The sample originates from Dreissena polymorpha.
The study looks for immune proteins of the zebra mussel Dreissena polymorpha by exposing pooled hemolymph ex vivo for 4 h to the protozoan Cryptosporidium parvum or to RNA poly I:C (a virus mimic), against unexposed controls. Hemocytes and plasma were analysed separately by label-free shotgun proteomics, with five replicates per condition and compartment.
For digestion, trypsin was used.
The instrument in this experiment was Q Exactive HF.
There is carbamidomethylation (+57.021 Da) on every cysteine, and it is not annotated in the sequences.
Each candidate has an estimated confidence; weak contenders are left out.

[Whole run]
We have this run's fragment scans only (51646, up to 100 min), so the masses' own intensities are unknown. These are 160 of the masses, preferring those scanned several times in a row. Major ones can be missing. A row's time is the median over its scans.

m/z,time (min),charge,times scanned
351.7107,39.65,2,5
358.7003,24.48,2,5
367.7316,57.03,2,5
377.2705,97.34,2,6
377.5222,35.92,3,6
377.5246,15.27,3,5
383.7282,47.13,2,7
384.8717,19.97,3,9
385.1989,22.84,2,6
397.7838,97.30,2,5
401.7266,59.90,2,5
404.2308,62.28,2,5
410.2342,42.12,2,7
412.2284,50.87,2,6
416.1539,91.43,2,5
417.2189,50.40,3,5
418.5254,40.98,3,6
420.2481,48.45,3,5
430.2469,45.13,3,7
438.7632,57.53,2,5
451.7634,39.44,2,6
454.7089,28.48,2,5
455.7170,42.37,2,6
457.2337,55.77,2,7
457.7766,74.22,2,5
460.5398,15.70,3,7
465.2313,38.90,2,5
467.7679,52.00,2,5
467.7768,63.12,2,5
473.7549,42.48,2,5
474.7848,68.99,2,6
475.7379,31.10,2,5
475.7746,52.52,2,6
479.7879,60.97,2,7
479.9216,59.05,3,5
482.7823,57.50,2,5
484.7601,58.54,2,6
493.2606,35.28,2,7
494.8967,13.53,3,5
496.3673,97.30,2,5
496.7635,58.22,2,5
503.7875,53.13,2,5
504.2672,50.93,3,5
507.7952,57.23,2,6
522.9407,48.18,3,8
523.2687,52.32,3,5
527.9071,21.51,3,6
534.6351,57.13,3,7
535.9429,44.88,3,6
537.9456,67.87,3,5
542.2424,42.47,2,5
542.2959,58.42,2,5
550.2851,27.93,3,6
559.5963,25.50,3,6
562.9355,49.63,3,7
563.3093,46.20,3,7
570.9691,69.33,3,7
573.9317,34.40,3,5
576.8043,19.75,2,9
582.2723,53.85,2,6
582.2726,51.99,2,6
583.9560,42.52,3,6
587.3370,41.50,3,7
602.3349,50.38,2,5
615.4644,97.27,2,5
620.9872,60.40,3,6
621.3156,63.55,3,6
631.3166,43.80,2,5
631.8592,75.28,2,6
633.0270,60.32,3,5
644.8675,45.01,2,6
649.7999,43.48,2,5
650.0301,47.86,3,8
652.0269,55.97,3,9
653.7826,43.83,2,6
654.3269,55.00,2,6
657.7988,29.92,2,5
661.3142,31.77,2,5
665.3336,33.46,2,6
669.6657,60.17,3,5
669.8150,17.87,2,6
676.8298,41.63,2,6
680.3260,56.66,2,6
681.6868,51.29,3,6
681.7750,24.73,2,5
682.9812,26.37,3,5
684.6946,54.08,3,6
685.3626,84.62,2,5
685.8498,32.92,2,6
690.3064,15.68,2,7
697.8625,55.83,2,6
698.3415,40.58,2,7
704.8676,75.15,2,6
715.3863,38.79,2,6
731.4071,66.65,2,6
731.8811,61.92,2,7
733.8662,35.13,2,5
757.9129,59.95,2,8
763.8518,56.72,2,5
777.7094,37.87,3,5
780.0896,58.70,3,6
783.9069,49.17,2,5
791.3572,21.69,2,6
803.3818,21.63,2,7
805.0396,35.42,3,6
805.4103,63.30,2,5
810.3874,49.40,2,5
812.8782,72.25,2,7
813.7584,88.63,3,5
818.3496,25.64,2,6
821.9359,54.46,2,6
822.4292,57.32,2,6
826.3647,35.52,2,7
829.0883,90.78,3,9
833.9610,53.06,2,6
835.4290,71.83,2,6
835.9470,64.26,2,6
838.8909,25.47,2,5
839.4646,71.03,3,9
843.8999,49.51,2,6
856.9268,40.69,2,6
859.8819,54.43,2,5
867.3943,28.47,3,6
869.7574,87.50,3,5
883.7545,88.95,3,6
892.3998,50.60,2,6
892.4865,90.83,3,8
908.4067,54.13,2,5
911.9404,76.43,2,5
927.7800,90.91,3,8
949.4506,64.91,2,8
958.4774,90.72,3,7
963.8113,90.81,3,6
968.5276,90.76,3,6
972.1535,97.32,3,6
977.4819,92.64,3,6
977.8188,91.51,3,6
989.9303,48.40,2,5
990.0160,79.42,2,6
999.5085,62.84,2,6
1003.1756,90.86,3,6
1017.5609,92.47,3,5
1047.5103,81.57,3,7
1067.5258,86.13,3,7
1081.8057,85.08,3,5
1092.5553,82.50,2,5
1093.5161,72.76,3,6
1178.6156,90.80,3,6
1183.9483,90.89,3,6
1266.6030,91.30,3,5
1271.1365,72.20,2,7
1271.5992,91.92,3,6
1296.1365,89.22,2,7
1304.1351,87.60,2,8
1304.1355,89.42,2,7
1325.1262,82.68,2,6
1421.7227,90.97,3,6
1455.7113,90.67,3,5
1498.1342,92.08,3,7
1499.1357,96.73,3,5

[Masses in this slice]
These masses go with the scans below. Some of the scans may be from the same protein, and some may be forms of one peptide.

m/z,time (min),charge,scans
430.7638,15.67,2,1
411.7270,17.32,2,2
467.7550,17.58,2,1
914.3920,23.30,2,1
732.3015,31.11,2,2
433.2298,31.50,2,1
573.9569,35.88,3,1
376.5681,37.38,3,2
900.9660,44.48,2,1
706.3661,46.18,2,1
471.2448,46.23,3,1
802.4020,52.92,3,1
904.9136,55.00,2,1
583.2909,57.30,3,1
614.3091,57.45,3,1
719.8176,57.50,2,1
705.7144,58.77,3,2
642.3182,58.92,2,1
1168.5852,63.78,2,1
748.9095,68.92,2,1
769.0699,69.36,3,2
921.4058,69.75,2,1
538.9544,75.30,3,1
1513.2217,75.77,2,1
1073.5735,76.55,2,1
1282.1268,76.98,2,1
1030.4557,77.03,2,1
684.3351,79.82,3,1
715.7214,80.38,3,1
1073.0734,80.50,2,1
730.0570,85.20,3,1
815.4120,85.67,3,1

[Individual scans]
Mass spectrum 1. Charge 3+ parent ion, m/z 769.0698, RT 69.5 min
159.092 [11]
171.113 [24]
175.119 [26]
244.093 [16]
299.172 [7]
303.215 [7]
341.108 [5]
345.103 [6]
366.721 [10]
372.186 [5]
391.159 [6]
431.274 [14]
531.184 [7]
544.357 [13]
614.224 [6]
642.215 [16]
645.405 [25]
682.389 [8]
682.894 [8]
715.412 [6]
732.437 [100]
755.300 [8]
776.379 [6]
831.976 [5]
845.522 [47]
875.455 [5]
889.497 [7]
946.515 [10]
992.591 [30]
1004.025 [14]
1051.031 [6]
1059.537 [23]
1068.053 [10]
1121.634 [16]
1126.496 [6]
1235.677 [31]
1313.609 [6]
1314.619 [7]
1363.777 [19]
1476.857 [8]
Top candidate: AVQDDNWLKNEFISTIQKR, firm, 99%
Interpreted peaks: 175.12 (y1), 303.22 (y2), 431.27 (y3), 544.36 (y4), 645.41 (y5), 732.44 (y6), 366.72 (y6^2+), 845.52 (y7), 992.59 (y8), 1121.63 (y9), 1235.68 (y10), 1363.78 (y11), 682.39 (y11^2+), 1476.86 (y12), 831.98 (y13^2+), 946.52 (y15^2+), 1004.03 (y16^2+), 1068.05 (y17^2+), 171.11 (b2), 299.17 (b3), 1313.61 (b11), 715.41 (y6-NH3), 1059.54 (y17-NH3^2+), 244.09 (internal-QD), 345.10 (internal-DDN), 372.19 (internal-KNE), 531.18 (internal-DDNW), 159.09 (W immonium), 682.89 (y11^2+ isotope), 1314.62 (b11 isotope)

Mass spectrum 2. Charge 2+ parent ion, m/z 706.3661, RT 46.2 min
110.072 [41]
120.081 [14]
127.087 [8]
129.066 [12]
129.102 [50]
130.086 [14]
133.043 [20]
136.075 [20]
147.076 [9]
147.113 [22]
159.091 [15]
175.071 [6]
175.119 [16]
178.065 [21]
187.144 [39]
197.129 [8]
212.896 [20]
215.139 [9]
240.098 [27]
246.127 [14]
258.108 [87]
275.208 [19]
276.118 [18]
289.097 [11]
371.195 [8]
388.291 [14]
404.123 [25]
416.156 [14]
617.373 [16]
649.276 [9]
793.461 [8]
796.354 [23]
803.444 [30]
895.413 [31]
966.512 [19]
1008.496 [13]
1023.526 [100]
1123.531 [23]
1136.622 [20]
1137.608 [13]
Top candidate: SSTIGYWNDLKK, firm, 99%
Interpreted peaks: 147.11 (y1), 275.21 (y2), 388.29 (y3), 803.44 (y6), 966.51 (y7), 1023.53 (y8), 1136.62 (y9), 175.07 (b2), 276.12 (b3), 129.10 (y1-H2O), 130.09 (y1-NH3), 258.11 (b3-H2O), 371.20 (b4-H2O), 147.08 (a2), 187.14 (internal-TI-CO), 197.13 (internal-TI-H2O), 215.14 (internal-TI), 416.16 (internal-WND), 136.08 (Y immonium), 159.09 (W immonium)

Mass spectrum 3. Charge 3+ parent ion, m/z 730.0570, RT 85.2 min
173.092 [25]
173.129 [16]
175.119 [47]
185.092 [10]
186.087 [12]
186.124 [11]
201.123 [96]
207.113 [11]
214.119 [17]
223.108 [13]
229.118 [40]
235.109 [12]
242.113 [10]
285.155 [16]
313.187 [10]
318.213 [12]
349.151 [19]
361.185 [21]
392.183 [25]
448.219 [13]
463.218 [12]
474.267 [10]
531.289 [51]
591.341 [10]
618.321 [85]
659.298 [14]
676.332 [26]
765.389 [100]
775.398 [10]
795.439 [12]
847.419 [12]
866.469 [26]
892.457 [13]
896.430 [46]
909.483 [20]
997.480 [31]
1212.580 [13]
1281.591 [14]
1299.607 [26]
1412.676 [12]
Top candidate: TASYIESLITTVNGFSSVK(carb)K, speculative, 25%; else TASYIESLITTVNGFSSVKK(carb), speculative, 15%
These differ only in where the modification sits.
Interpreted peaks (best match): 318.21 (y2), 591.34 (y5), 795.44 (y7), 909.48 (y8), 173.09 (b2), 892.46 (y8-NH3), 242.11 (b3-H2O), 847.42 (b8-H2O)

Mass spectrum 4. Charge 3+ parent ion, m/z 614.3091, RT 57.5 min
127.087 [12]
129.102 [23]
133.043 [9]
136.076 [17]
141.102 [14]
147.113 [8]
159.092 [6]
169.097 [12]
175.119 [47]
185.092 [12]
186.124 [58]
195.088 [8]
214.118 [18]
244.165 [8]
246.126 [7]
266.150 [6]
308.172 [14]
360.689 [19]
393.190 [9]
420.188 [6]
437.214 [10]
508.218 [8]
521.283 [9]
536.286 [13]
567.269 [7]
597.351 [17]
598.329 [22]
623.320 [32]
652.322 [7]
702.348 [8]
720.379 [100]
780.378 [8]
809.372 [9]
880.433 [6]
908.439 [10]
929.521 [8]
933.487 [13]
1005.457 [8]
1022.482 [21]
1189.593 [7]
Top candidate: NVLGHMQQGGVPSVFDR, firm, 99%
Interpreted peaks: 175.12 (y1), 437.21 (y3), 536.29 (y4), 623.32 (y5), 720.38 (y6), 360.69 (y6^2+), 933.49 (y9), 1189.59 (y11), 214.12 (b2), 521.28 (b5), 652.32 (b6), 780.38 (b7), 908.44 (b8), 1022.48 (b10), 420.19 (y3-NH3), 702.35 (y6-H2O), 1005.46 (b10-NH3), 186.12 (a2), 185.09 (internal-PS), 195.09 (internal-GH), 308.17 (internal-LGH)

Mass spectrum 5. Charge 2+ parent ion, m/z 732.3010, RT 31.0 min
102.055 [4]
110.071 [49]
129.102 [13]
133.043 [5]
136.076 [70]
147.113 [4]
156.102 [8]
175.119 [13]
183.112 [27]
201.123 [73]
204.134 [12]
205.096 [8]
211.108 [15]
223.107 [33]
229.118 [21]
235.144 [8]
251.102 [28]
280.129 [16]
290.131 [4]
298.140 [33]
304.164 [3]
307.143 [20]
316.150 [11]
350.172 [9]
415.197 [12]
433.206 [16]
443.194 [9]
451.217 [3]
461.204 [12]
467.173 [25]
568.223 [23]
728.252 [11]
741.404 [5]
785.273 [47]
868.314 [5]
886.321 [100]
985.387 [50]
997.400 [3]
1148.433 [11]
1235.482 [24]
Top candidate: EVSYVTSCACCK, firm, 99%
Interpreted peaks: 147.11 (y1), 307.14 (y2), 467.17 (y3), 785.27 (y6), 886.32 (y7), 985.39 (y8), 1235.48 (y10), 229.12 (b2), 316.15 (b3), 129.10 (y1-H2O), 868.31 (y7-H2O), 211.11 (b2-H2O), 298.14 (b3-H2O), 461.20 (b4-H2O), 102.06 (a1), 201.12 (a2), 223.11 (internal-SY-CO), 251.10 (internal-SY), 350.17 (internal-VSY), 451.22 (internal-SYVT), 133.04 (C(cam) immonium), 136.08 (Y immonium)

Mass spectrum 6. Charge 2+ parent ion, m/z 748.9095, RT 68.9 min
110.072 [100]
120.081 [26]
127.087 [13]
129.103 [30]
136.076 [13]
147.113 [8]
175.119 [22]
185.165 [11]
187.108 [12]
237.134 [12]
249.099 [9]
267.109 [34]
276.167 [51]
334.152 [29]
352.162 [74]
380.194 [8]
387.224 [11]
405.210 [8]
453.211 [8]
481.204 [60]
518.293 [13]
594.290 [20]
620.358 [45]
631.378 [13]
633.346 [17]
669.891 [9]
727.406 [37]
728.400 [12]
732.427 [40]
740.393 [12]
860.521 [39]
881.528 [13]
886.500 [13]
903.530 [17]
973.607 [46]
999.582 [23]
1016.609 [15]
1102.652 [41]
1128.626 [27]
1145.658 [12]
Top candidate: DVHEIK(carb)TILETR, good, 90%
Interpreted peaks: 175.12 (y1), 276.17 (y2), 405.21 (y3), 518.29 (y4), 631.38 (y5), 732.43 (y6), 903.53 (y7), 1016.61 (y8), 1145.66 (y9), 352.16 (b3), 481.20 (b4), 594.29 (b5), 886.50 (y7-NH3), 999.58 (y8-NH3), 1128.63 (y9-NH3), 633.35 (y10-NH3^2+), 334.15 (b3-H2O), 187.11 (a2), 453.21 (a4), 740.39 (parent-NH3^2+), 237.13 (internal-VH), 249.10 (internal-HE-H2O), 267.11 (internal-HE), 380.19 (internal-HEI), 110.07 (H immonium)

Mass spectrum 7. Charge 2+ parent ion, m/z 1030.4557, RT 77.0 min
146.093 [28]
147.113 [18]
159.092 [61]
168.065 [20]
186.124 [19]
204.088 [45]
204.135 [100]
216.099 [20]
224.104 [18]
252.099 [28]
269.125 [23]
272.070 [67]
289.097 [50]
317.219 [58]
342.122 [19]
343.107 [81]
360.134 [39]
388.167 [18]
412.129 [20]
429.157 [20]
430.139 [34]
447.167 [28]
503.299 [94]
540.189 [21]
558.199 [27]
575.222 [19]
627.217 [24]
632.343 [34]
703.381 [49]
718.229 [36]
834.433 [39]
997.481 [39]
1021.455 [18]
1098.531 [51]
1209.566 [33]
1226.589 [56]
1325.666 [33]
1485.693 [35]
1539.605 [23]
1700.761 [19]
Top candidate: QCASQCVQTYMAEWIGK, firm, 99%
Interpreted peaks: 147.11 (y1), 204.14 (y2), 317.22 (y3), 503.30 (y4), 632.34 (y5), 703.38 (y6), 997.48 (y8), 1098.53 (y9), 1226.59 (y10), 1325.67 (y11), 1485.69 (y12), 289.10 (b2), 360.13 (b3), 447.17 (b4), 575.22 (b5), 186.12 (y2-H2O), 1209.57 (y10-NH3), 272.07 (b2-NH3), 342.12 (b3-H2O), 343.11 (b3-NH3), 429.16 (b4-H2O), 430.14 (b4-NH3), 558.20 (b5-NH3), 718.23 (b6-NH3), 1539.61 (b13-H2O), 1021.46 (parent-H2O^2+), 216.10 (internal-SQ), 388.17 (internal-QCV), 159.09 (W immonium)

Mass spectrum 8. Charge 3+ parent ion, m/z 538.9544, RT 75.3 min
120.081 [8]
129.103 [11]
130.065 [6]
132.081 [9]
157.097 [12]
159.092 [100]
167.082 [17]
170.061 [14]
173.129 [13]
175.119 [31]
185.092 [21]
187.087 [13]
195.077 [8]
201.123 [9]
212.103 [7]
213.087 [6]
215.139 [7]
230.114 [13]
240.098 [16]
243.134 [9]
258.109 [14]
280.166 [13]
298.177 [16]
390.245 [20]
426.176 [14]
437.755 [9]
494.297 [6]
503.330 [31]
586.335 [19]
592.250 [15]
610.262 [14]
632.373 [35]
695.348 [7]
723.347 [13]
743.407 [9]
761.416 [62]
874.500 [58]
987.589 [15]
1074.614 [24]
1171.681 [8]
Top candidate: QEWPSILEELSKR, firm, 99%
Interpreted peaks: 175.12 (y1), 390.25 (y3), 503.33 (y4), 632.37 (y5), 761.42 (y6), 874.50 (y7), 437.76 (y7^2+), 987.59 (y8), 494.30 (y8^2+), 1074.61 (y9), 1171.68 (y10), 586.34 (y10^2+), 258.11 (b2), 743.41 (y6-H2O), 240.10 (b2-H2O), 426.18 (b3-H2O), 610.26 (b5-H2O), 723.35 (b6-H2O), 230.11 (a2), 157.10 (internal-PS-CO), 167.08 (internal-PS-H2O), 173.13 (internal-SI-CO), 185.09 (internal-PS), 201.12 (internal-SI), 215.14 (internal-LE-CO), 243.13 (internal-LE), 280.17 (internal-PSI-H2O), 298.18 (internal-PSI), 159.09 (W immonium)

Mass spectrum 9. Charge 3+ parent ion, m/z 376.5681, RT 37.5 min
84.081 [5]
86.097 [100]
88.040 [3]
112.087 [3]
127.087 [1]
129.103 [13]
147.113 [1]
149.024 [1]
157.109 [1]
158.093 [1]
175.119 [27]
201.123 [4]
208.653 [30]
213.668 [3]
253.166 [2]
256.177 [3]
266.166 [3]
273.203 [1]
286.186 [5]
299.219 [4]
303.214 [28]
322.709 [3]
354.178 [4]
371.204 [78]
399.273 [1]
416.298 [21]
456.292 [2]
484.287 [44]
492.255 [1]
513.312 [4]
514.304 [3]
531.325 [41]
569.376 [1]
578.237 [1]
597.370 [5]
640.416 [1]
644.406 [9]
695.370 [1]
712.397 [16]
Top candidate: LKNGAIIDRK, tentative, 60%; else LKNGAIDIRK, speculative, 10%
Two adjacent residues could be the other way round.
Interpreted peaks (best match): 147.11 (y1), 303.21 (y2), 531.33 (y4), 266.17 (y4^2+), 644.41 (y5), 322.71 (y5^2+), 484.29 (b5), 597.37 (b6), 129.10 (y1-H2O), 286.19 (y2-NH3), 513.31 (y4-H2O), 514.30 (y4-NH3), 456.29 (a5), 569.38 (a6), 371.20 (internal-KNGA), 84.08 (K-NH3 immonium), 86.10 (L/I immonium), 88.04 (D immonium), 112.09 (R-NH3 immonium)

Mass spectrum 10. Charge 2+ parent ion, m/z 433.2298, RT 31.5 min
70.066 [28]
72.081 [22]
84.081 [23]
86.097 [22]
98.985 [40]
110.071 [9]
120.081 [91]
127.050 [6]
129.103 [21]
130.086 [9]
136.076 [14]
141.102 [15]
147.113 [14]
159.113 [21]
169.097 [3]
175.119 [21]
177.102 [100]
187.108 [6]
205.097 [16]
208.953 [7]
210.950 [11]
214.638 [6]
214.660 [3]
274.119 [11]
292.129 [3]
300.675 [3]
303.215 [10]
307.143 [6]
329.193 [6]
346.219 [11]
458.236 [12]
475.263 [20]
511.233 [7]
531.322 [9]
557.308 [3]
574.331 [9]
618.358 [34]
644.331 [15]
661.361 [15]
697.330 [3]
Top candidate: GFSVEK(carb)R, good, 90%
Interpreted peaks: 175.12 (y1), 346.22 (y2), 475.26 (y3), 574.33 (y4), 661.36 (y5), 205.10 (b2), 292.13 (b3), 329.19 (y2-NH3), 458.24 (y3-NH3), 557.31 (y4-NH3), 644.33 (y5-NH3), 274.12 (b3-H2O), 177.10 (a2), 159.11 (internal-SV-CO), 169.10 (internal-SV-H2O), 187.11 (internal-SV), 72.08 (V immonium), 120.08 (F immonium)

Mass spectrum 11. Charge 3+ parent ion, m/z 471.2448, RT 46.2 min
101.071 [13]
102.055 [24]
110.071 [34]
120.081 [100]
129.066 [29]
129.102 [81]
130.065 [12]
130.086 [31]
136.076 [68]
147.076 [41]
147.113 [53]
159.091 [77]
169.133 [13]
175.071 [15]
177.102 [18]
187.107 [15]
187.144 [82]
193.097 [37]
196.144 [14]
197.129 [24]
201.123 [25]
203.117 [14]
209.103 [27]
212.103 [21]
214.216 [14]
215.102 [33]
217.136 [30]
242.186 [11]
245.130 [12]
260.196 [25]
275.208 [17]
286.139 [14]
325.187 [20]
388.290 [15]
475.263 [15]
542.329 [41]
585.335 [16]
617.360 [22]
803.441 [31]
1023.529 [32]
Same neutral mass as scan 2, in a different charge state and at about the same time. Shared peaks include scan 2's b2, y1, y2, y3, y6 and y8.
Top candidate: SSTIGYWNDLKK, firm, 99%
Interpreted peaks: 147.11 (y1), 275.21 (y2), 388.29 (y3), 617.36 (y5), 803.44 (y6), 1023.53 (y8), 175.07 (b2), 129.10 (y1-H2O), 130.09 (y1-NH3), 147.08 (a2), 136.08 (Y immonium), 159.09 (W immonium)

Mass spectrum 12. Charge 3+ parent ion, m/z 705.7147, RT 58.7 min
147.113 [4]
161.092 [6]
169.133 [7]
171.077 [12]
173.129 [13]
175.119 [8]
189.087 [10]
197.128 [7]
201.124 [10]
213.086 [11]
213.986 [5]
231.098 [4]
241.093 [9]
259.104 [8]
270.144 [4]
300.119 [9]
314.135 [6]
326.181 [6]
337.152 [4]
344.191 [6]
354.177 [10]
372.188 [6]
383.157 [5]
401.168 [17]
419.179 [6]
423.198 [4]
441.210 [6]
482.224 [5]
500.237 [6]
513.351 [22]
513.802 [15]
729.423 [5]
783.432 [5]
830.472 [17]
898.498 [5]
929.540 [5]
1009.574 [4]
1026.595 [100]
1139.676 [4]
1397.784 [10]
Top candidate: STETVSIGGGSIPVTTDLRPK, firm, 99%
Interpreted peaks: 147.11 (y1), 513.35 (y4), 729.42 (y6), 830.47 (y7), 929.54 (y8), 1026.60 (y9), 513.80 (y9^2+), 1139.68 (y10), 1397.78 (y14), 189.09 (b2), 419.18 (b4), 1009.57 (y9-NH3), 171.08 (b2-H2O), 300.12 (b3-H2O), 401.17 (b4-H2O), 500.24 (b5-H2O), 161.09 (a2), 169.13 (internal-PV-CO), 173.13 (internal-TV-CO), 197.13 (internal-PV), 201.12 (internal-TV), 213.09 (internal-TE-H2O), 231.10 (internal-TE), 259.10 (internal-GGGS)

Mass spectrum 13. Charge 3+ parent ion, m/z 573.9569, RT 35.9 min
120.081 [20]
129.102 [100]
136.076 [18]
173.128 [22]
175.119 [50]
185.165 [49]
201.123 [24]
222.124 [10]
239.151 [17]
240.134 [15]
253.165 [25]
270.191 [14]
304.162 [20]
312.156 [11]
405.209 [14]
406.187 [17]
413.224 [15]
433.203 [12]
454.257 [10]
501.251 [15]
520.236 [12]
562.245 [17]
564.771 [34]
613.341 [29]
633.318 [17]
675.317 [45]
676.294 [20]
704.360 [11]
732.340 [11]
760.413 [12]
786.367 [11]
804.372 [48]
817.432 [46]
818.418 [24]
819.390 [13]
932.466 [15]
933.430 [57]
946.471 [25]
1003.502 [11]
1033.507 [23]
Top candidate: QKMDLTAKELEEER, firm, 99%
Interpreted peaks: 175.12 (y1), 304.16 (y2), 433.20 (y3), 562.25 (y4), 804.37 (y6), 932.47 (y7), 1003.50 (y8), 786.37 (y6-H2O), 239.15 (b2-H2O), 240.13 (b2-NH3)

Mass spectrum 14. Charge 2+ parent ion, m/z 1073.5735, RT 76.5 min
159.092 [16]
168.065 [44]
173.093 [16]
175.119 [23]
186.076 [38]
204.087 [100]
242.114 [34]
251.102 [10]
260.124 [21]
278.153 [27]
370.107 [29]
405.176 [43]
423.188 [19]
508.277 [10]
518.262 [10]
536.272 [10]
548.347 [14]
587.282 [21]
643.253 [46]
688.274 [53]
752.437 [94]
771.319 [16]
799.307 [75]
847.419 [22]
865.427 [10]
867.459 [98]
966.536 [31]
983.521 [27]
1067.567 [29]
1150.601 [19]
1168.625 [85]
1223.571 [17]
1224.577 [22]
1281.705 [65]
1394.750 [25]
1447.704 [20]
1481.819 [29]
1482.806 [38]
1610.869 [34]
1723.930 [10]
Top candidate: TASYIESLITTVN(deam)GFSSVKK, firm, 99%
Interpreted peaks: 548.35 (y5), 752.44 (y7), 867.46 (y8), 966.54 (y9), 1067.57 (y10), 1168.63 (y11), 1281.71 (y12), 1481.82 (y14), 1610.87 (y15), 1723.93 (y16), 173.09 (b2), 260.12 (b3), 423.19 (b4), 536.27 (b5), 865.43 (b8), 1150.60 (y11-H2O), 242.11 (b3-H2O), 405.18 (b4-H2O), 518.26 (b5-H2O), 847.42 (b8-H2O), 508.28 (a5), 251.10 (internal-SY)

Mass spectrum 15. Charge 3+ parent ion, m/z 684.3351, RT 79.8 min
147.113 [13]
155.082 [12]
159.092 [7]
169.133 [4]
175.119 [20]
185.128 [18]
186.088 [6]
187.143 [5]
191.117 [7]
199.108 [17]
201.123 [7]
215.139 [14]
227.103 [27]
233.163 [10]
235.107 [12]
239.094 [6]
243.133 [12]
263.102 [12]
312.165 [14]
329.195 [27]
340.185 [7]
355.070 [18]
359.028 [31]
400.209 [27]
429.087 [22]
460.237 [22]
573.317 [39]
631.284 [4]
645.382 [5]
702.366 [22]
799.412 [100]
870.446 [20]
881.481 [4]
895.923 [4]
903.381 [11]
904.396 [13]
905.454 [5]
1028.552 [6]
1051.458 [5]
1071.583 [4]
Top candidate: FGNTDIEGSFIAPELMPGR, good, 90%
Interpreted peaks: 175.12 (y1), 329.20 (y3), 460.24 (y4), 573.32 (y5), 702.37 (y6), 799.41 (y7), 400.21 (y7^2+), 870.45 (y8), 312.17 (y3-NH3), 631.28 (b6-NH3), 903.38 (b9-H2O), 155.08 (internal-PG), 185.13 (internal-IA), 199.11 (internal-PE-CO), 215.14 (internal-IE-CO), 227.10 (internal-PE), 235.11 (internal-SF), 243.13 (internal-IE), 340.19 (internal-PEL)

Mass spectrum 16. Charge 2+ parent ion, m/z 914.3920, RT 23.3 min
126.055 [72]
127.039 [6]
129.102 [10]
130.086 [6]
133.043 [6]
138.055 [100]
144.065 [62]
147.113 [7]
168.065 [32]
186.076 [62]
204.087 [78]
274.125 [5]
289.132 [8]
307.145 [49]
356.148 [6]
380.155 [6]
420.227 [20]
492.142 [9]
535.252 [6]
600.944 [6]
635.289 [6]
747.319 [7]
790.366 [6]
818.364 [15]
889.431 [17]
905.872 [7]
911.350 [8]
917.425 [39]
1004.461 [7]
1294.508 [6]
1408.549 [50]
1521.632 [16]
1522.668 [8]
Top candidate: RTCSNQAVSCEDLCK, firm, 99%
Interpreted peaks: 147.11 (y1), 307.15 (y2), 420.23 (y3), 535.25 (y4), 911.35 (y7), 747.32 (b6), 818.36 (b7), 917.43 (b8), 1004.46 (b9), 1408.55 (b12), 1521.63 (b13), 129.10 (y1-H2O), 130.09 (y1-NH3), 289.13 (y2-H2O), 790.37 (a7), 889.43 (a8), 905.87 (parent-NH3^2+), 492.14 (internal-SCED), 133.04 (C(cam) immonium)

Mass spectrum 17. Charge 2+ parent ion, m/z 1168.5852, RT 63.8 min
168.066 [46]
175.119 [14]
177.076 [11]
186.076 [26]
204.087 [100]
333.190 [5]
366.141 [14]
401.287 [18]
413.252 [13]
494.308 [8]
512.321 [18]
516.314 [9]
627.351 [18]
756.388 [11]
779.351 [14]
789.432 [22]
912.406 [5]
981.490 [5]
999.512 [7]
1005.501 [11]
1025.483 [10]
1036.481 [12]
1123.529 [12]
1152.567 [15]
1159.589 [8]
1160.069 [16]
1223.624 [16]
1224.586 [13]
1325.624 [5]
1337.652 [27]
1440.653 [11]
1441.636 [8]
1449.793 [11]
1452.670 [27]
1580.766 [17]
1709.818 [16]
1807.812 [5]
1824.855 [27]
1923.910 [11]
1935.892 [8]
Top candidate: IGNKVDEKDNAFTDCLDLLR, firm, 99%
Interpreted peaks: 175.12 (y1), 401.29 (y3), 516.31 (y4), 789.43 (y6), 1005.50 (y8), 1152.57 (y9), 1223.62 (y10), 1337.65 (y11), 1452.67 (y12), 1580.77 (y13), 1709.82 (y14), 1824.86 (y15), 1923.91 (y16), 413.25 (b4), 512.32 (b5), 627.35 (b6), 756.39 (b7), 999.51 (b9), 1935.89 (b17), 1807.81 (y15-NH3), 494.31 (b5-H2O), 981.49 (b9-H2O), 1159.59 (parent-H2O^2+), 1160.07 (parent-NH3^2+)

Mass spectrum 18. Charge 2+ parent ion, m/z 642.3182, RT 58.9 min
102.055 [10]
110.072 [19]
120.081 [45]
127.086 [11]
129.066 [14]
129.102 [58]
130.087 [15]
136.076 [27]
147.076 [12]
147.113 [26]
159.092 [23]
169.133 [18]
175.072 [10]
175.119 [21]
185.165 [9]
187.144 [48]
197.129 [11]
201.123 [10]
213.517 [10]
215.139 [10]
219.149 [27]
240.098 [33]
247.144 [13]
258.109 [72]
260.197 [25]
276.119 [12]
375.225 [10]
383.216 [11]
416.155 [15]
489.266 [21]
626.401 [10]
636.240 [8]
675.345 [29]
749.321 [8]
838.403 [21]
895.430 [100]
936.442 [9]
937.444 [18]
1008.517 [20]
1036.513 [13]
Compared with scan 11, this peptide measures about 128.09 Da lighter. The peaks in common include scan 11's b2 and y1. Shifted by that mass: that scan's y3 to 260.20 (y2 here), y5 to 489.27 (y4 here), y6 to 675.35 (y5 here), y8 to 895.43 (y7 here).
Top candidate: SSTIGYWNDLK, firm, 99%
Interpreted peaks: 147.11 (y1), 260.20 (y2), 375.23 (y3), 489.27 (y4), 675.35 (y5), 838.40 (y6), 895.43 (y7), 1008.52 (y8), 175.07 (b2), 276.12 (b3), 129.10 (y1-H2O), 130.09 (y1-NH3), 258.11 (b3-H2O), 147.08 (a2), 187.14 (internal-TI-CO), 197.13 (internal-TI-H2O), 215.14 (internal-TI), 416.16 (internal-WND), 136.08 (Y immonium), 159.09 (W immonium)

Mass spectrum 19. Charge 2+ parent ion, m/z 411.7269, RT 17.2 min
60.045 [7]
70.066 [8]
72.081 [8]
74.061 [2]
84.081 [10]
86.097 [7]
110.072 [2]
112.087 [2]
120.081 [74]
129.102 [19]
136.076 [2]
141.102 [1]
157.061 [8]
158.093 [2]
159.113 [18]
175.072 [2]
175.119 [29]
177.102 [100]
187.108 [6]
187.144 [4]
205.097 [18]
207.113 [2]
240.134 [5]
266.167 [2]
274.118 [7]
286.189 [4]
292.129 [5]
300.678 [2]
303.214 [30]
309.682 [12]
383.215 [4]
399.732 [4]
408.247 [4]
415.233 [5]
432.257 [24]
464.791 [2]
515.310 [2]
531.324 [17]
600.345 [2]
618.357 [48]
Compared with scan 10, the neutral mass is about 43.01 Da lighter. Shared peaks include scan 10's b2, b3 and y1. Moved by the same mass: scan 10's y2 to 303.21, y3 to 432.26, y4 to 531.32, y5 to 618.36.
Top candidate: GFSVEKR, firm, 99%
Interpreted peaks: 175.12 (y1), 303.21 (y2), 432.26 (y3), 531.32 (y4), 266.17 (y4^2+), 618.36 (y5), 309.68 (y5^2+), 383.22 (y6^2+), 205.10 (b2), 292.13 (b3), 158.09 (y1-NH3), 286.19 (y2-NH3), 415.23 (y3-NH3), 600.35 (y5-H2O), 300.68 (y5-H2O^2+), 274.12 (b3-H2O), 177.10 (a2), 159.11 (internal-SV-CO), 187.11 (internal-SV), 60.05 (S immonium), 72.08 (V immonium), 84.08 (K-NH3 immonium), 112.09 (R-NH3 immonium), 120.08 (F immonium)

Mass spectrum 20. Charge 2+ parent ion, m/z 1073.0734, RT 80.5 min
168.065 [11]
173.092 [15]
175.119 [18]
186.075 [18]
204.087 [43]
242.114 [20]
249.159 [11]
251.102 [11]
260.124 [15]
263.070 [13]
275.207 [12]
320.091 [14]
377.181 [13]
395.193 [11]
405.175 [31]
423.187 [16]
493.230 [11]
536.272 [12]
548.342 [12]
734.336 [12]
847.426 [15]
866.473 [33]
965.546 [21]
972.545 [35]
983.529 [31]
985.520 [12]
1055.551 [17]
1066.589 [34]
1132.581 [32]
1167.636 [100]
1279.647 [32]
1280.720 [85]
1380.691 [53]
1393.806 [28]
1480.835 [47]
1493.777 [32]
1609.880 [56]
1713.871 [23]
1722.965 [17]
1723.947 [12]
Compared with scan 14, the neutral mass is about 1.00 Da lighter. The peaks in common include that scan's b2, b3, b4, b5 and y5. Shifted by that mass: scan 14's y8 to 866.47, y9 to 965.55, y10 to 1066.59, y11 to 1167.64, y12 to 1280.72.
Top candidate: TASYIESLITTVNGFSSVKK, firm, 99%
Interpreted peaks: 275.21 (y2), 548.34 (y5), 866.47 (y8), 965.55 (y9), 1066.59 (y10), 1167.64 (y11), 1280.72 (y12), 1393.81 (y13), 1480.84 (y14), 1609.88 (y15), 1722.97 (y16), 173.09 (b2), 260.12 (b3), 423.19 (b4), 536.27 (b5), 242.11 (b3-H2O), 405.18 (b4-H2O), 734.34 (b7-H2O), 847.43 (b8-H2O), 395.19 (a4), 251.10 (internal-SY), 493.23 (internal-SYIE)
Probably co-isolated: M(ox)DGLGYLTFCPTNLGTTLR, 2+, precursor 1073.52. Ions: 175.12 (y1), 263.07 (b2), 320.09 (b3), 972.55 (y9), 1132.58 (y10), 1279.65 (y11), 1380.69 (y12), 1493.78 (y13), 1713.87 (y15)

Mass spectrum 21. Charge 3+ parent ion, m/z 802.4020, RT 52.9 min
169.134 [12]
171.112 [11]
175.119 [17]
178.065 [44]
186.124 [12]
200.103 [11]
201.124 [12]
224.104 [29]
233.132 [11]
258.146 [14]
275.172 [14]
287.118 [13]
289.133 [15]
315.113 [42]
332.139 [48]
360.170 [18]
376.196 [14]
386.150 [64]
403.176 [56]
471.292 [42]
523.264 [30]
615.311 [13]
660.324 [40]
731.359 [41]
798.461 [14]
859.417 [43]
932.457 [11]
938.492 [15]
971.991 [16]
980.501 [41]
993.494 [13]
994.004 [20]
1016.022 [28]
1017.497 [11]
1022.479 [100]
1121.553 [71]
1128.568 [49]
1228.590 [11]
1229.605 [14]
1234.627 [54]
Top candidate: none found

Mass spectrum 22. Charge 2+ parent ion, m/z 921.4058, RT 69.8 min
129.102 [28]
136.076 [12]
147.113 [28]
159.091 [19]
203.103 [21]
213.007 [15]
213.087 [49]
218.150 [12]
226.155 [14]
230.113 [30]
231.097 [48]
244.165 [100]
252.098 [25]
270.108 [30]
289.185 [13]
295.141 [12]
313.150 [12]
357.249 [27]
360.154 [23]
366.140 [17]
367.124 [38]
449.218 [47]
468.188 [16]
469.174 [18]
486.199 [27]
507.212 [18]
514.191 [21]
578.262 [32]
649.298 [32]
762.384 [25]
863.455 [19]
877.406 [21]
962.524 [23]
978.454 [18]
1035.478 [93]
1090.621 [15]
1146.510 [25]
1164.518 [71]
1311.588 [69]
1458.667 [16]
Top candidate: NGPDFFEGTDLAECAAK, firm, 99%
Interpreted peaks: 147.11 (y1), 218.15 (y2), 289.19 (y3), 449.22 (y4), 578.26 (y5), 649.30 (y6), 762.38 (y7), 877.41 (y8), 978.45 (y9), 1035.48 (y10), 1164.52 (y11), 1311.59 (y12), 1458.67 (y13), 129.10 (y1-H2O), 1146.51 (y11-H2O), 252.10 (b3-NH3), 366.14 (b4-H2O), 367.12 (b4-NH3), 514.19 (b5-NH3), 213.09 (internal-PD), 270.11 (internal-GPD), 295.14 (internal-FF), 360.15 (internal-PDF)

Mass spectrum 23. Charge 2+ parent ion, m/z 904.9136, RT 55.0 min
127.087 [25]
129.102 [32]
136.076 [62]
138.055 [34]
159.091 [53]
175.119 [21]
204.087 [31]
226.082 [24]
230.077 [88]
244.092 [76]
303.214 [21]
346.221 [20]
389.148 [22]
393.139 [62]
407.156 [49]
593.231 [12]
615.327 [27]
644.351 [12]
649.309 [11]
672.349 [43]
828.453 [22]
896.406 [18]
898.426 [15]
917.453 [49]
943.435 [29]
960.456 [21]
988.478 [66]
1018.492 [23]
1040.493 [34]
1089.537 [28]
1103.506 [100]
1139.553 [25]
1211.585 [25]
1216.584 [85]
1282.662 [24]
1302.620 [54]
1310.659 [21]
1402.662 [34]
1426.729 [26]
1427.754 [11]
Top candidate: ENYWIDCGRPGAGWK, firm, 99%
Interpreted peaks: 615.33 (y6), 828.45 (y8), 988.48 (y9), 1103.51 (y10), 1216.58 (y11), 1402.66 (y12), 244.09 (b2), 407.16 (b3), 593.23 (b4), 129.10 (y1-H2O), 226.08 (b2-H2O), 389.15 (b3-H2O), 896.41 (parent-NH3^2+), 136.08 (Y immonium), 159.09 (W immonium)

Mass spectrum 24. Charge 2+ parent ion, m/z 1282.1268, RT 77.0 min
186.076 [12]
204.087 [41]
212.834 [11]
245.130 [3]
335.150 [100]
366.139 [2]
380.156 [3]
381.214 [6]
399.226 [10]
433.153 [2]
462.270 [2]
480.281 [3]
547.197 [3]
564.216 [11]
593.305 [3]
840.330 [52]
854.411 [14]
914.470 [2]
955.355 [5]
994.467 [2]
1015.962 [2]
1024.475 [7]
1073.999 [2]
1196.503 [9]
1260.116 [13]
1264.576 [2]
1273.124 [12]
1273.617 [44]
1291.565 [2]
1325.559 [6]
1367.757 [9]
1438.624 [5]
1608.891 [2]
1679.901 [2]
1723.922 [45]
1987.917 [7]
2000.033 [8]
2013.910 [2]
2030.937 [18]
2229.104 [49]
Top candidate: LTTTVPNELRIELQDFENDCR, firm, 99%
Interpreted peaks: 335.15 (y2), 564.22 (y4), 840.33 (y6), 955.36 (y7), 1196.50 (y9), 1325.56 (y10), 1438.62 (y11), 854.41 (y13^2+), 1024.48 (y16^2+), 1074.00 (y17^2+), 1367.76 (b12), 1608.89 (b14), 1723.92 (b15), 2000.03 (b17), 2229.10 (b19), 433.15 (y3-NH3), 547.20 (y4-NH3), 2030.94 (y16-NH3), 1015.96 (y16-NH3^2+), 399.23 (b4-H2O), 1273.12 (parent-H2O^2+), 1273.62 (parent-NH3^2+)

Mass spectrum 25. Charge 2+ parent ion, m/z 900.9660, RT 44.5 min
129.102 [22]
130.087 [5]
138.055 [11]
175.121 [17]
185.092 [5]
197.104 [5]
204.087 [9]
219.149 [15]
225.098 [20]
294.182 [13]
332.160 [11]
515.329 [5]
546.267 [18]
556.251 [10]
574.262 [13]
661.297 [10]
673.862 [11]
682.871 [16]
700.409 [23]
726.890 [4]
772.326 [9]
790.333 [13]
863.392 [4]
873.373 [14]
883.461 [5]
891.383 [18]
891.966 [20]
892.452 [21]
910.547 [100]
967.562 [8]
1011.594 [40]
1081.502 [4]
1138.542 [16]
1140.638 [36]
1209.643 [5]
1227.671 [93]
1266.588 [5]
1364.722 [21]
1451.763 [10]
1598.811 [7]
Top candidate: no confident match

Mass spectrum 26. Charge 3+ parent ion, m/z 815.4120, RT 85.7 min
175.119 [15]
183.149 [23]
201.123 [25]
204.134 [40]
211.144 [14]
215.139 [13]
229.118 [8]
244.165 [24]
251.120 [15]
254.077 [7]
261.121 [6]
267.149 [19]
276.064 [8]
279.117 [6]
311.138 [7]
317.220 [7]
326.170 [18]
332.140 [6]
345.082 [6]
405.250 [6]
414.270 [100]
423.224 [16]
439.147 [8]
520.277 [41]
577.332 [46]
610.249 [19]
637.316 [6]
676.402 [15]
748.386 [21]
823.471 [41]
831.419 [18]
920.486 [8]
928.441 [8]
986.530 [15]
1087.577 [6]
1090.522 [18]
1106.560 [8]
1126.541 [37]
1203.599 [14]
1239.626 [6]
Top candidate: DCSFPLLKEIIPTDDYAVAFK isolated at M+2, good, 85%
Interpreted peaks: 928.44 (y8), 1126.54 (y10), 1239.63 (y11), 276.06 (b2), 1090.52 (b9), 1203.60 (b10)

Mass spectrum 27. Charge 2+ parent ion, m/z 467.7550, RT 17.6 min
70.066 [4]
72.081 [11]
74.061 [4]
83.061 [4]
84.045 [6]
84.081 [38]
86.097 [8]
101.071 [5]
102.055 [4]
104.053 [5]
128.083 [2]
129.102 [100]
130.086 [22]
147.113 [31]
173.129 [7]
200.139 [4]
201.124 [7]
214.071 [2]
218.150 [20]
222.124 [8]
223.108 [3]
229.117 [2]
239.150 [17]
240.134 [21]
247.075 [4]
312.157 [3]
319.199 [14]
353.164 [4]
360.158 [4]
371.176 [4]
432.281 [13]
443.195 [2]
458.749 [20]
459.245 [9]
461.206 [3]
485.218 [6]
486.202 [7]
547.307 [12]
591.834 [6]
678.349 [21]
Top candidate: QKMDLTAK, firm, 99%
Interpreted peaks: 147.11 (y1), 218.15 (y2), 319.20 (y3), 432.28 (y4), 547.31 (y5), 678.35 (y6), 129.10 (y1-H2O), 130.09 (y1-NH3), 200.14 (y2-H2O), 201.12 (y2-NH3), 239.15 (b2-H2O), 240.13 (b2-NH3), 371.18 (b3-NH3), 485.22 (b4-H2O), 486.20 (b4-NH3), 101.07 (a1), 458.75 (parent-H2O^2+), 459.25 (parent-NH3^2+), 229.12 (internal-DL), 247.08 (internal-MD), 360.16 (internal-MDL), 461.21 (internal-MDLT), 74.06 (T immonium), 84.05 (Q-NH3 immonium), 84.08 (K-NH3 immonium), 86.10 (L/I immonium), 104.05 (M immonium)

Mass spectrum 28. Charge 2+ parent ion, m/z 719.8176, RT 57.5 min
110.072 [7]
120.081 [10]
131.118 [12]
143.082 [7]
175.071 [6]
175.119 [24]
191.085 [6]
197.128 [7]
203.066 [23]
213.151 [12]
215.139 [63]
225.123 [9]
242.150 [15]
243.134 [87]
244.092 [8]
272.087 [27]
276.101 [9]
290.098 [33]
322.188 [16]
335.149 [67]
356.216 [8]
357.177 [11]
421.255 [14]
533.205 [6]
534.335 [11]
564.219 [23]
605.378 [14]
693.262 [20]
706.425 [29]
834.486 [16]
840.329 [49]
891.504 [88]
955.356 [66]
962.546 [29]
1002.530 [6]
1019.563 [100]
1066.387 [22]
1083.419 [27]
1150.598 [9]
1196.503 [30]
Relative to scan 24, the neutral mass is about 1124.62 Da lighter. Recurring here: that scan's y2, y4, y6, y7 and y9. Moved by the same mass: that scan's b12 to 243.13 (b2 here).
Top candidate: IELQDFENDCR, firm, 99%
Interpreted peaks: 175.12 (y1), 335.15 (y2), 564.22 (y4), 693.26 (y5), 840.33 (y6), 955.36 (y7), 1083.42 (y8), 1196.50 (y9), 243.13 (b2), 356.22 (b3), 1066.39 (y8-NH3), 533.21 (y8-H2O^2+), 225.12 (b2-H2O), 215.14 (a2), 242.15 (internal-LQ), 244.09 (internal-QD), 357.18 (internal-LQD), 120.08 (F immonium)
Probably co-isolated: SDSMGAGQTALVFR, 2+, precursor 720.35. Ions: 203.07 (b2), 290.10 (b3), 322.19 (y2), 421.26 (y3), 605.38 (y5), 706.43 (y6), 834.49 (y7), 891.50 (y8), 962.55 (y9), 1019.56 (y10), 1150.60 (y11)

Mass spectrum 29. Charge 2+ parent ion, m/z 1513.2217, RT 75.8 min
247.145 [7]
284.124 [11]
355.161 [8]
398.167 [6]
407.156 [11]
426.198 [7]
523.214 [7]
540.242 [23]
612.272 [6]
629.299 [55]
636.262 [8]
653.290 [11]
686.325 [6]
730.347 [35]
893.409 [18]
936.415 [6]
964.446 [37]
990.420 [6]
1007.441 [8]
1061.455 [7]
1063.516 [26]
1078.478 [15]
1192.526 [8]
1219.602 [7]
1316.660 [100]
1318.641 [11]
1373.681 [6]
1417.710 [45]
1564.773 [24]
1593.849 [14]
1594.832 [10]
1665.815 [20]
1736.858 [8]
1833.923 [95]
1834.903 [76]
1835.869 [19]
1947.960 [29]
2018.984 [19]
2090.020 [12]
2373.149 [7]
Top candidate: VFYENPADAANPATFTPGVVAYTPNNER, firm, 99%
Interpreted peaks: 629.30 (y5), 730.35 (y6), 893.41 (y7), 964.45 (y8), 1063.52 (y9), 1219.60 (y11), 1316.66 (y12), 1417.71 (y13), 1564.77 (y14), 1665.82 (y15), 1736.86 (y16), 1833.92 (y17), 1947.96 (y18), 2018.98 (y19), 2090.02 (y20), 2373.15 (y23), 247.15 (b2), 653.29 (b5), 936.42 (b8), 1007.44 (b9), 1078.48 (b10), 1192.53 (b11), 612.27 (y5-NH3), 636.26 (b5-NH3), 990.42 (b9-NH3), 1061.46 (b10-NH3), 284.12 (internal-PAD), 355.16 (internal-PADA), 398.17 (internal-NPAD), 407.16 (internal-YEN), 426.20 (internal-PADAA), 540.24 (internal-PADAAN)

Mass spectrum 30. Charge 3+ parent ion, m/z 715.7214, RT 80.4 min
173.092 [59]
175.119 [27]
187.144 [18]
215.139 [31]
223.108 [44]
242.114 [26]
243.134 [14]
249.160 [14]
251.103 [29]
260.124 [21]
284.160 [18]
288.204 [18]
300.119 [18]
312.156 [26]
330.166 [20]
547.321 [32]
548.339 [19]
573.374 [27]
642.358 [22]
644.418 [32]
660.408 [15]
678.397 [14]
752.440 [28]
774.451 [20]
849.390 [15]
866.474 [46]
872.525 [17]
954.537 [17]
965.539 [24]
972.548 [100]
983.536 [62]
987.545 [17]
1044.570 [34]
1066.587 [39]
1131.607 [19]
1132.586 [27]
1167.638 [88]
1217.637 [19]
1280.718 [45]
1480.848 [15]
Same neutral mass as scan 20, in a different charge state and at about the same time. The peaks in common include that scan's b3, y5, y8, y9, y10, y11, y12 and y14.
Top candidate: TASYIESLITTVNGFSSVKK, firm, 99%
Interpreted peaks: 548.34 (y5), 752.44 (y7), 866.47 (y8), 965.54 (y9), 1066.59 (y10), 1167.64 (y11), 1280.72 (y12), 1480.85 (y14), 173.09 (b2), 260.12 (b3), 242.11 (b3-H2O), 312.16 (internal-IES-H2O), 330.17 (internal-IES)
Probably co-isolated: M(ox)DGLGYLTFCPTNLGTTLR, 3+, precursor 716.02. Ions: 175.12 (y1), 288.20 (y2), 547.32 (y5), 660.41 (y6), 774.45 (y7), 972.55 (y9), 1132.59 (y10)

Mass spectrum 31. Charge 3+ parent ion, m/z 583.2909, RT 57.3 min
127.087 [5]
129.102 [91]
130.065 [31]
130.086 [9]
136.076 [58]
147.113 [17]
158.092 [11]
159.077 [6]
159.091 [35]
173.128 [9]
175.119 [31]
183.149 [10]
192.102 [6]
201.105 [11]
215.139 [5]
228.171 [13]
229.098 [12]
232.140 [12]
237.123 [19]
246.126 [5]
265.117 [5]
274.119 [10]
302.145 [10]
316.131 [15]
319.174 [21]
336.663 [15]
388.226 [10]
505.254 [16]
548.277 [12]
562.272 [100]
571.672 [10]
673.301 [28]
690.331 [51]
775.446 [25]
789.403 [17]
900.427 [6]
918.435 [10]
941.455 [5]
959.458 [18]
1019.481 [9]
Top candidate: VKPMSWTEVQGWSGR, firm, 98%
Interpreted peaks: 175.12 (y1), 232.14 (y2), 319.17 (y3), 505.25 (y4), 562.27 (y5), 690.33 (y6), 789.40 (y7), 918.44 (y8), 1019.48 (y9), 228.17 (b2), 959.46 (b8), 158.09 (y1-NH3), 302.15 (y3-NH3), 673.30 (y6-NH3), 336.66 (y6-H2O^2+), 900.43 (y8-H2O), 941.46 (b8-H2O), 201.11 (internal-PM-CO), 229.10 (internal-PM), 274.12 (internal-SW), 316.13 (internal-PMS), 159.09 (W immonium)

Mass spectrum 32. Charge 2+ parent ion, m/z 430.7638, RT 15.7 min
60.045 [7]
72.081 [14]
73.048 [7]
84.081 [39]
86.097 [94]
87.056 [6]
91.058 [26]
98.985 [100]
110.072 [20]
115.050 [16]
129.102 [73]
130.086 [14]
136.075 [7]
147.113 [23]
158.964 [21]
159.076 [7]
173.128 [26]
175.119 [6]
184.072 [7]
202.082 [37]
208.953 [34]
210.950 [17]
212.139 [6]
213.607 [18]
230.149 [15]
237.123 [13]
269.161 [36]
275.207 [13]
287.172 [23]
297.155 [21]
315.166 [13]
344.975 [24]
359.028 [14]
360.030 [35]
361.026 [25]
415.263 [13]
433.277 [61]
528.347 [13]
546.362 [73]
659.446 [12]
Top candidate: GGSLLGTKK, firm, 99%
Interpreted peaks: 147.11 (y1), 275.21 (y2), 433.28 (y4), 546.36 (y5), 659.45 (y6), 115.05 (b2), 202.08 (b3), 315.17 (b4), 129.10 (y1-H2O), 130.09 (y1-NH3), 415.26 (y4-H2O), 528.35 (y5-H2O), 184.07 (b3-H2O), 297.16 (b4-H2O), 87.06 (a2), 287.17 (a4), 159.08 (internal-GT), 212.14 (internal-TK-H2O), 230.15 (internal-TK), 60.05 (S immonium), 84.08 (K-NH3 immonium), 86.10 (L/I immonium)

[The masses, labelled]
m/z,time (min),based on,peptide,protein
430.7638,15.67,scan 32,GGSLLGTKK,ATP-dependent 6-phosphofructokinase (A0A9D4NMT4)
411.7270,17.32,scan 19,GFSVEKR,Fibrinogen C-terminal domain-containing protein (A0A9D3YBR1)
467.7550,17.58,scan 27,QKMDLTAK,Malate dehydrogenase (A0A9D4KTC6)
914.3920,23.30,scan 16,RTCSNQAVSCEDLCK,Uncharacterized protein (A0A9D4QJ72)
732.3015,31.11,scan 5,EVSYVTSCACCK,Carboxypeptidase regulatory-like domain-containing protein (A0A9D4MSY7)
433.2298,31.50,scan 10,GFSVEK(carb)R,Fibrinogen C-terminal domain-containing protein (A0A9D3YBR1)
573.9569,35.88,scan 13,QKMDLTAKELEEER,Malate dehydrogenase (A0A9D4KTC6)
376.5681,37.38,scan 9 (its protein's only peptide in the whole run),LKNGAIIDRK (uncertain),"G-protein coupled receptors family 2 profile 2 domain-containing protein (A0A9D4J562), if the peptide is right (rests on one peptide)"
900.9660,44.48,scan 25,no label,-
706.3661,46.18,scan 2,SSTIGYWNDLKK,lysozyme (A0A9D4KBR2)
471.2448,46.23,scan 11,SSTIGYWNDLKK,lysozyme (A0A9D4KBR2)
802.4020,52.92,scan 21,no label,-
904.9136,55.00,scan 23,ENYWIDCGRPGAGWK,lysozyme (A0A9D4KBR2)
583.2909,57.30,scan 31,VKPMSWTEVQGWSGR,ATP-dependent 6-phosphofructokinase (A0A9D4NMT4)
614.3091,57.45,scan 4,NVLGHMQQGGVPSVFDR,ATP-dependent 6-phosphofructokinase (A0A9D4NMT4)
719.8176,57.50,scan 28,IELQDFENDCR,Fibrinogen C-terminal domain-containing protein (A0A9D3YBR1)
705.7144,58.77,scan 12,STETVSIGGGSIPVTTDLRPK,Carboxypeptidase regulatory-like domain-containing protein (A0A9D4MSY7)
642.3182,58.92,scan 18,SSTIGYWNDLK,lysozyme (A0A9D4KBR2)
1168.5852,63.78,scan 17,IGNKVDEKDNAFTDCLDLLR,Fibrinogen C-terminal domain-containing protein (A0A9D3YBR1)
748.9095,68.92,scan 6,DVHEIK(carb)TILETR,Fibrinogen C-terminal domain-containing protein (A0A9D3YBR1)
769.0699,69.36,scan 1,AVQDDNWLKNEFISTIQKR,Malate dehydrogenase (A0A9D4KTC6)
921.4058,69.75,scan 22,NGPDFFEGTDLAECAAK,Carboxypeptidase regulatory-like domain-containing protein (A0A9D4MSY7)
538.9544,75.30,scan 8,QEWPSILEELSKR,ATP-dependent 6-phosphofructokinase (A0A9D4NMT4)
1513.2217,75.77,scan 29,VFYENPADAANPATFTPGVVAYTPNNER,Carboxypeptidase regulatory-like domain-containing protein (A0A9D4MSY7)
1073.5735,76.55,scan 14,TASYIESLITTVN(deam)GFSSVKK,Fibrinogen C-terminal domain-containing protein (A0A9D3YBR1)
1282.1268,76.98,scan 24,LTTTVPNELRIELQDFENDCR,Fibrinogen C-terminal domain-containing protein (A0A9D3YBR1)
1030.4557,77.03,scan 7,QCASQCVQTYMAEWIGK,lysozyme (A0A9D4KBR2)
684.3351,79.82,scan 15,FGNTDIEGSFIAPELMPGR,Carboxypeptidase regulatory-like domain-containing protein (A0A9D4MSY7)
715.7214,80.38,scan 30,TASYIESLITTVNGFSSVKK,Fibrinogen C-terminal domain-containing protein (A0A9D3YBR1)
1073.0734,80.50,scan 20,TASYIESLITTVNGFSSVKK,Fibrinogen C-terminal domain-containing protein (A0A9D3YBR1)
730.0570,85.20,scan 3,TASYIESLITTVNGFSSVK(carb)K (only a guess),"Fibrinogen C-terminal domain-containing protein (A0A9D3YBR1), if the peptide is right"
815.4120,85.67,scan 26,DCSFPLLKEIIPTDDYAVAFK isolated at M+2,Malate dehydrogenase (A0A9D4KTC6)

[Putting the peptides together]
- Scans 1, 13, 26 and 27: 4 peptides of Malate dehydrogenase (DPMN_087807, A0A9D4KTC6). These scans cover residues 59-79, 212-230 and 311-324 of its 333 residues.
- Scans 2, 7, 11, 18 and 23: 4 peptides of lysozyme (DPMN_110261, A0A9D4KBR2). These scans cover residues 71-85, 92-108 and 132-143 of its 151 residues.
- Scans 4, 8, 31 and 32: 4 peptides of ATP-dependent 6-phosphofructokinase (DPMN_022614, A0A9D4NMT4). These scans cover residues 146-158, 481-504 and 692-708 of its 813 residues.
- Scans 5, 12, 15, 22 and 29: 5 peptides of Carboxypeptidase regulatory-like domain-containing protein (DPMN_005284, A0A9D4MSY7). These scans cover residues 164-175, 429-456, 496-516 and 706-741 of its 764 residues.
- Scans 6, 10, 14, 17, 19, 20, 24, 28 and 30: 6 peptides of Fibrinogen C-terminal domain-containing protein (DPMN_084409, A0A9D3YBR1). These scans cover residues 67-73, 103-154 and 228-248 of its 354 residues. Scan 3 may belong here too.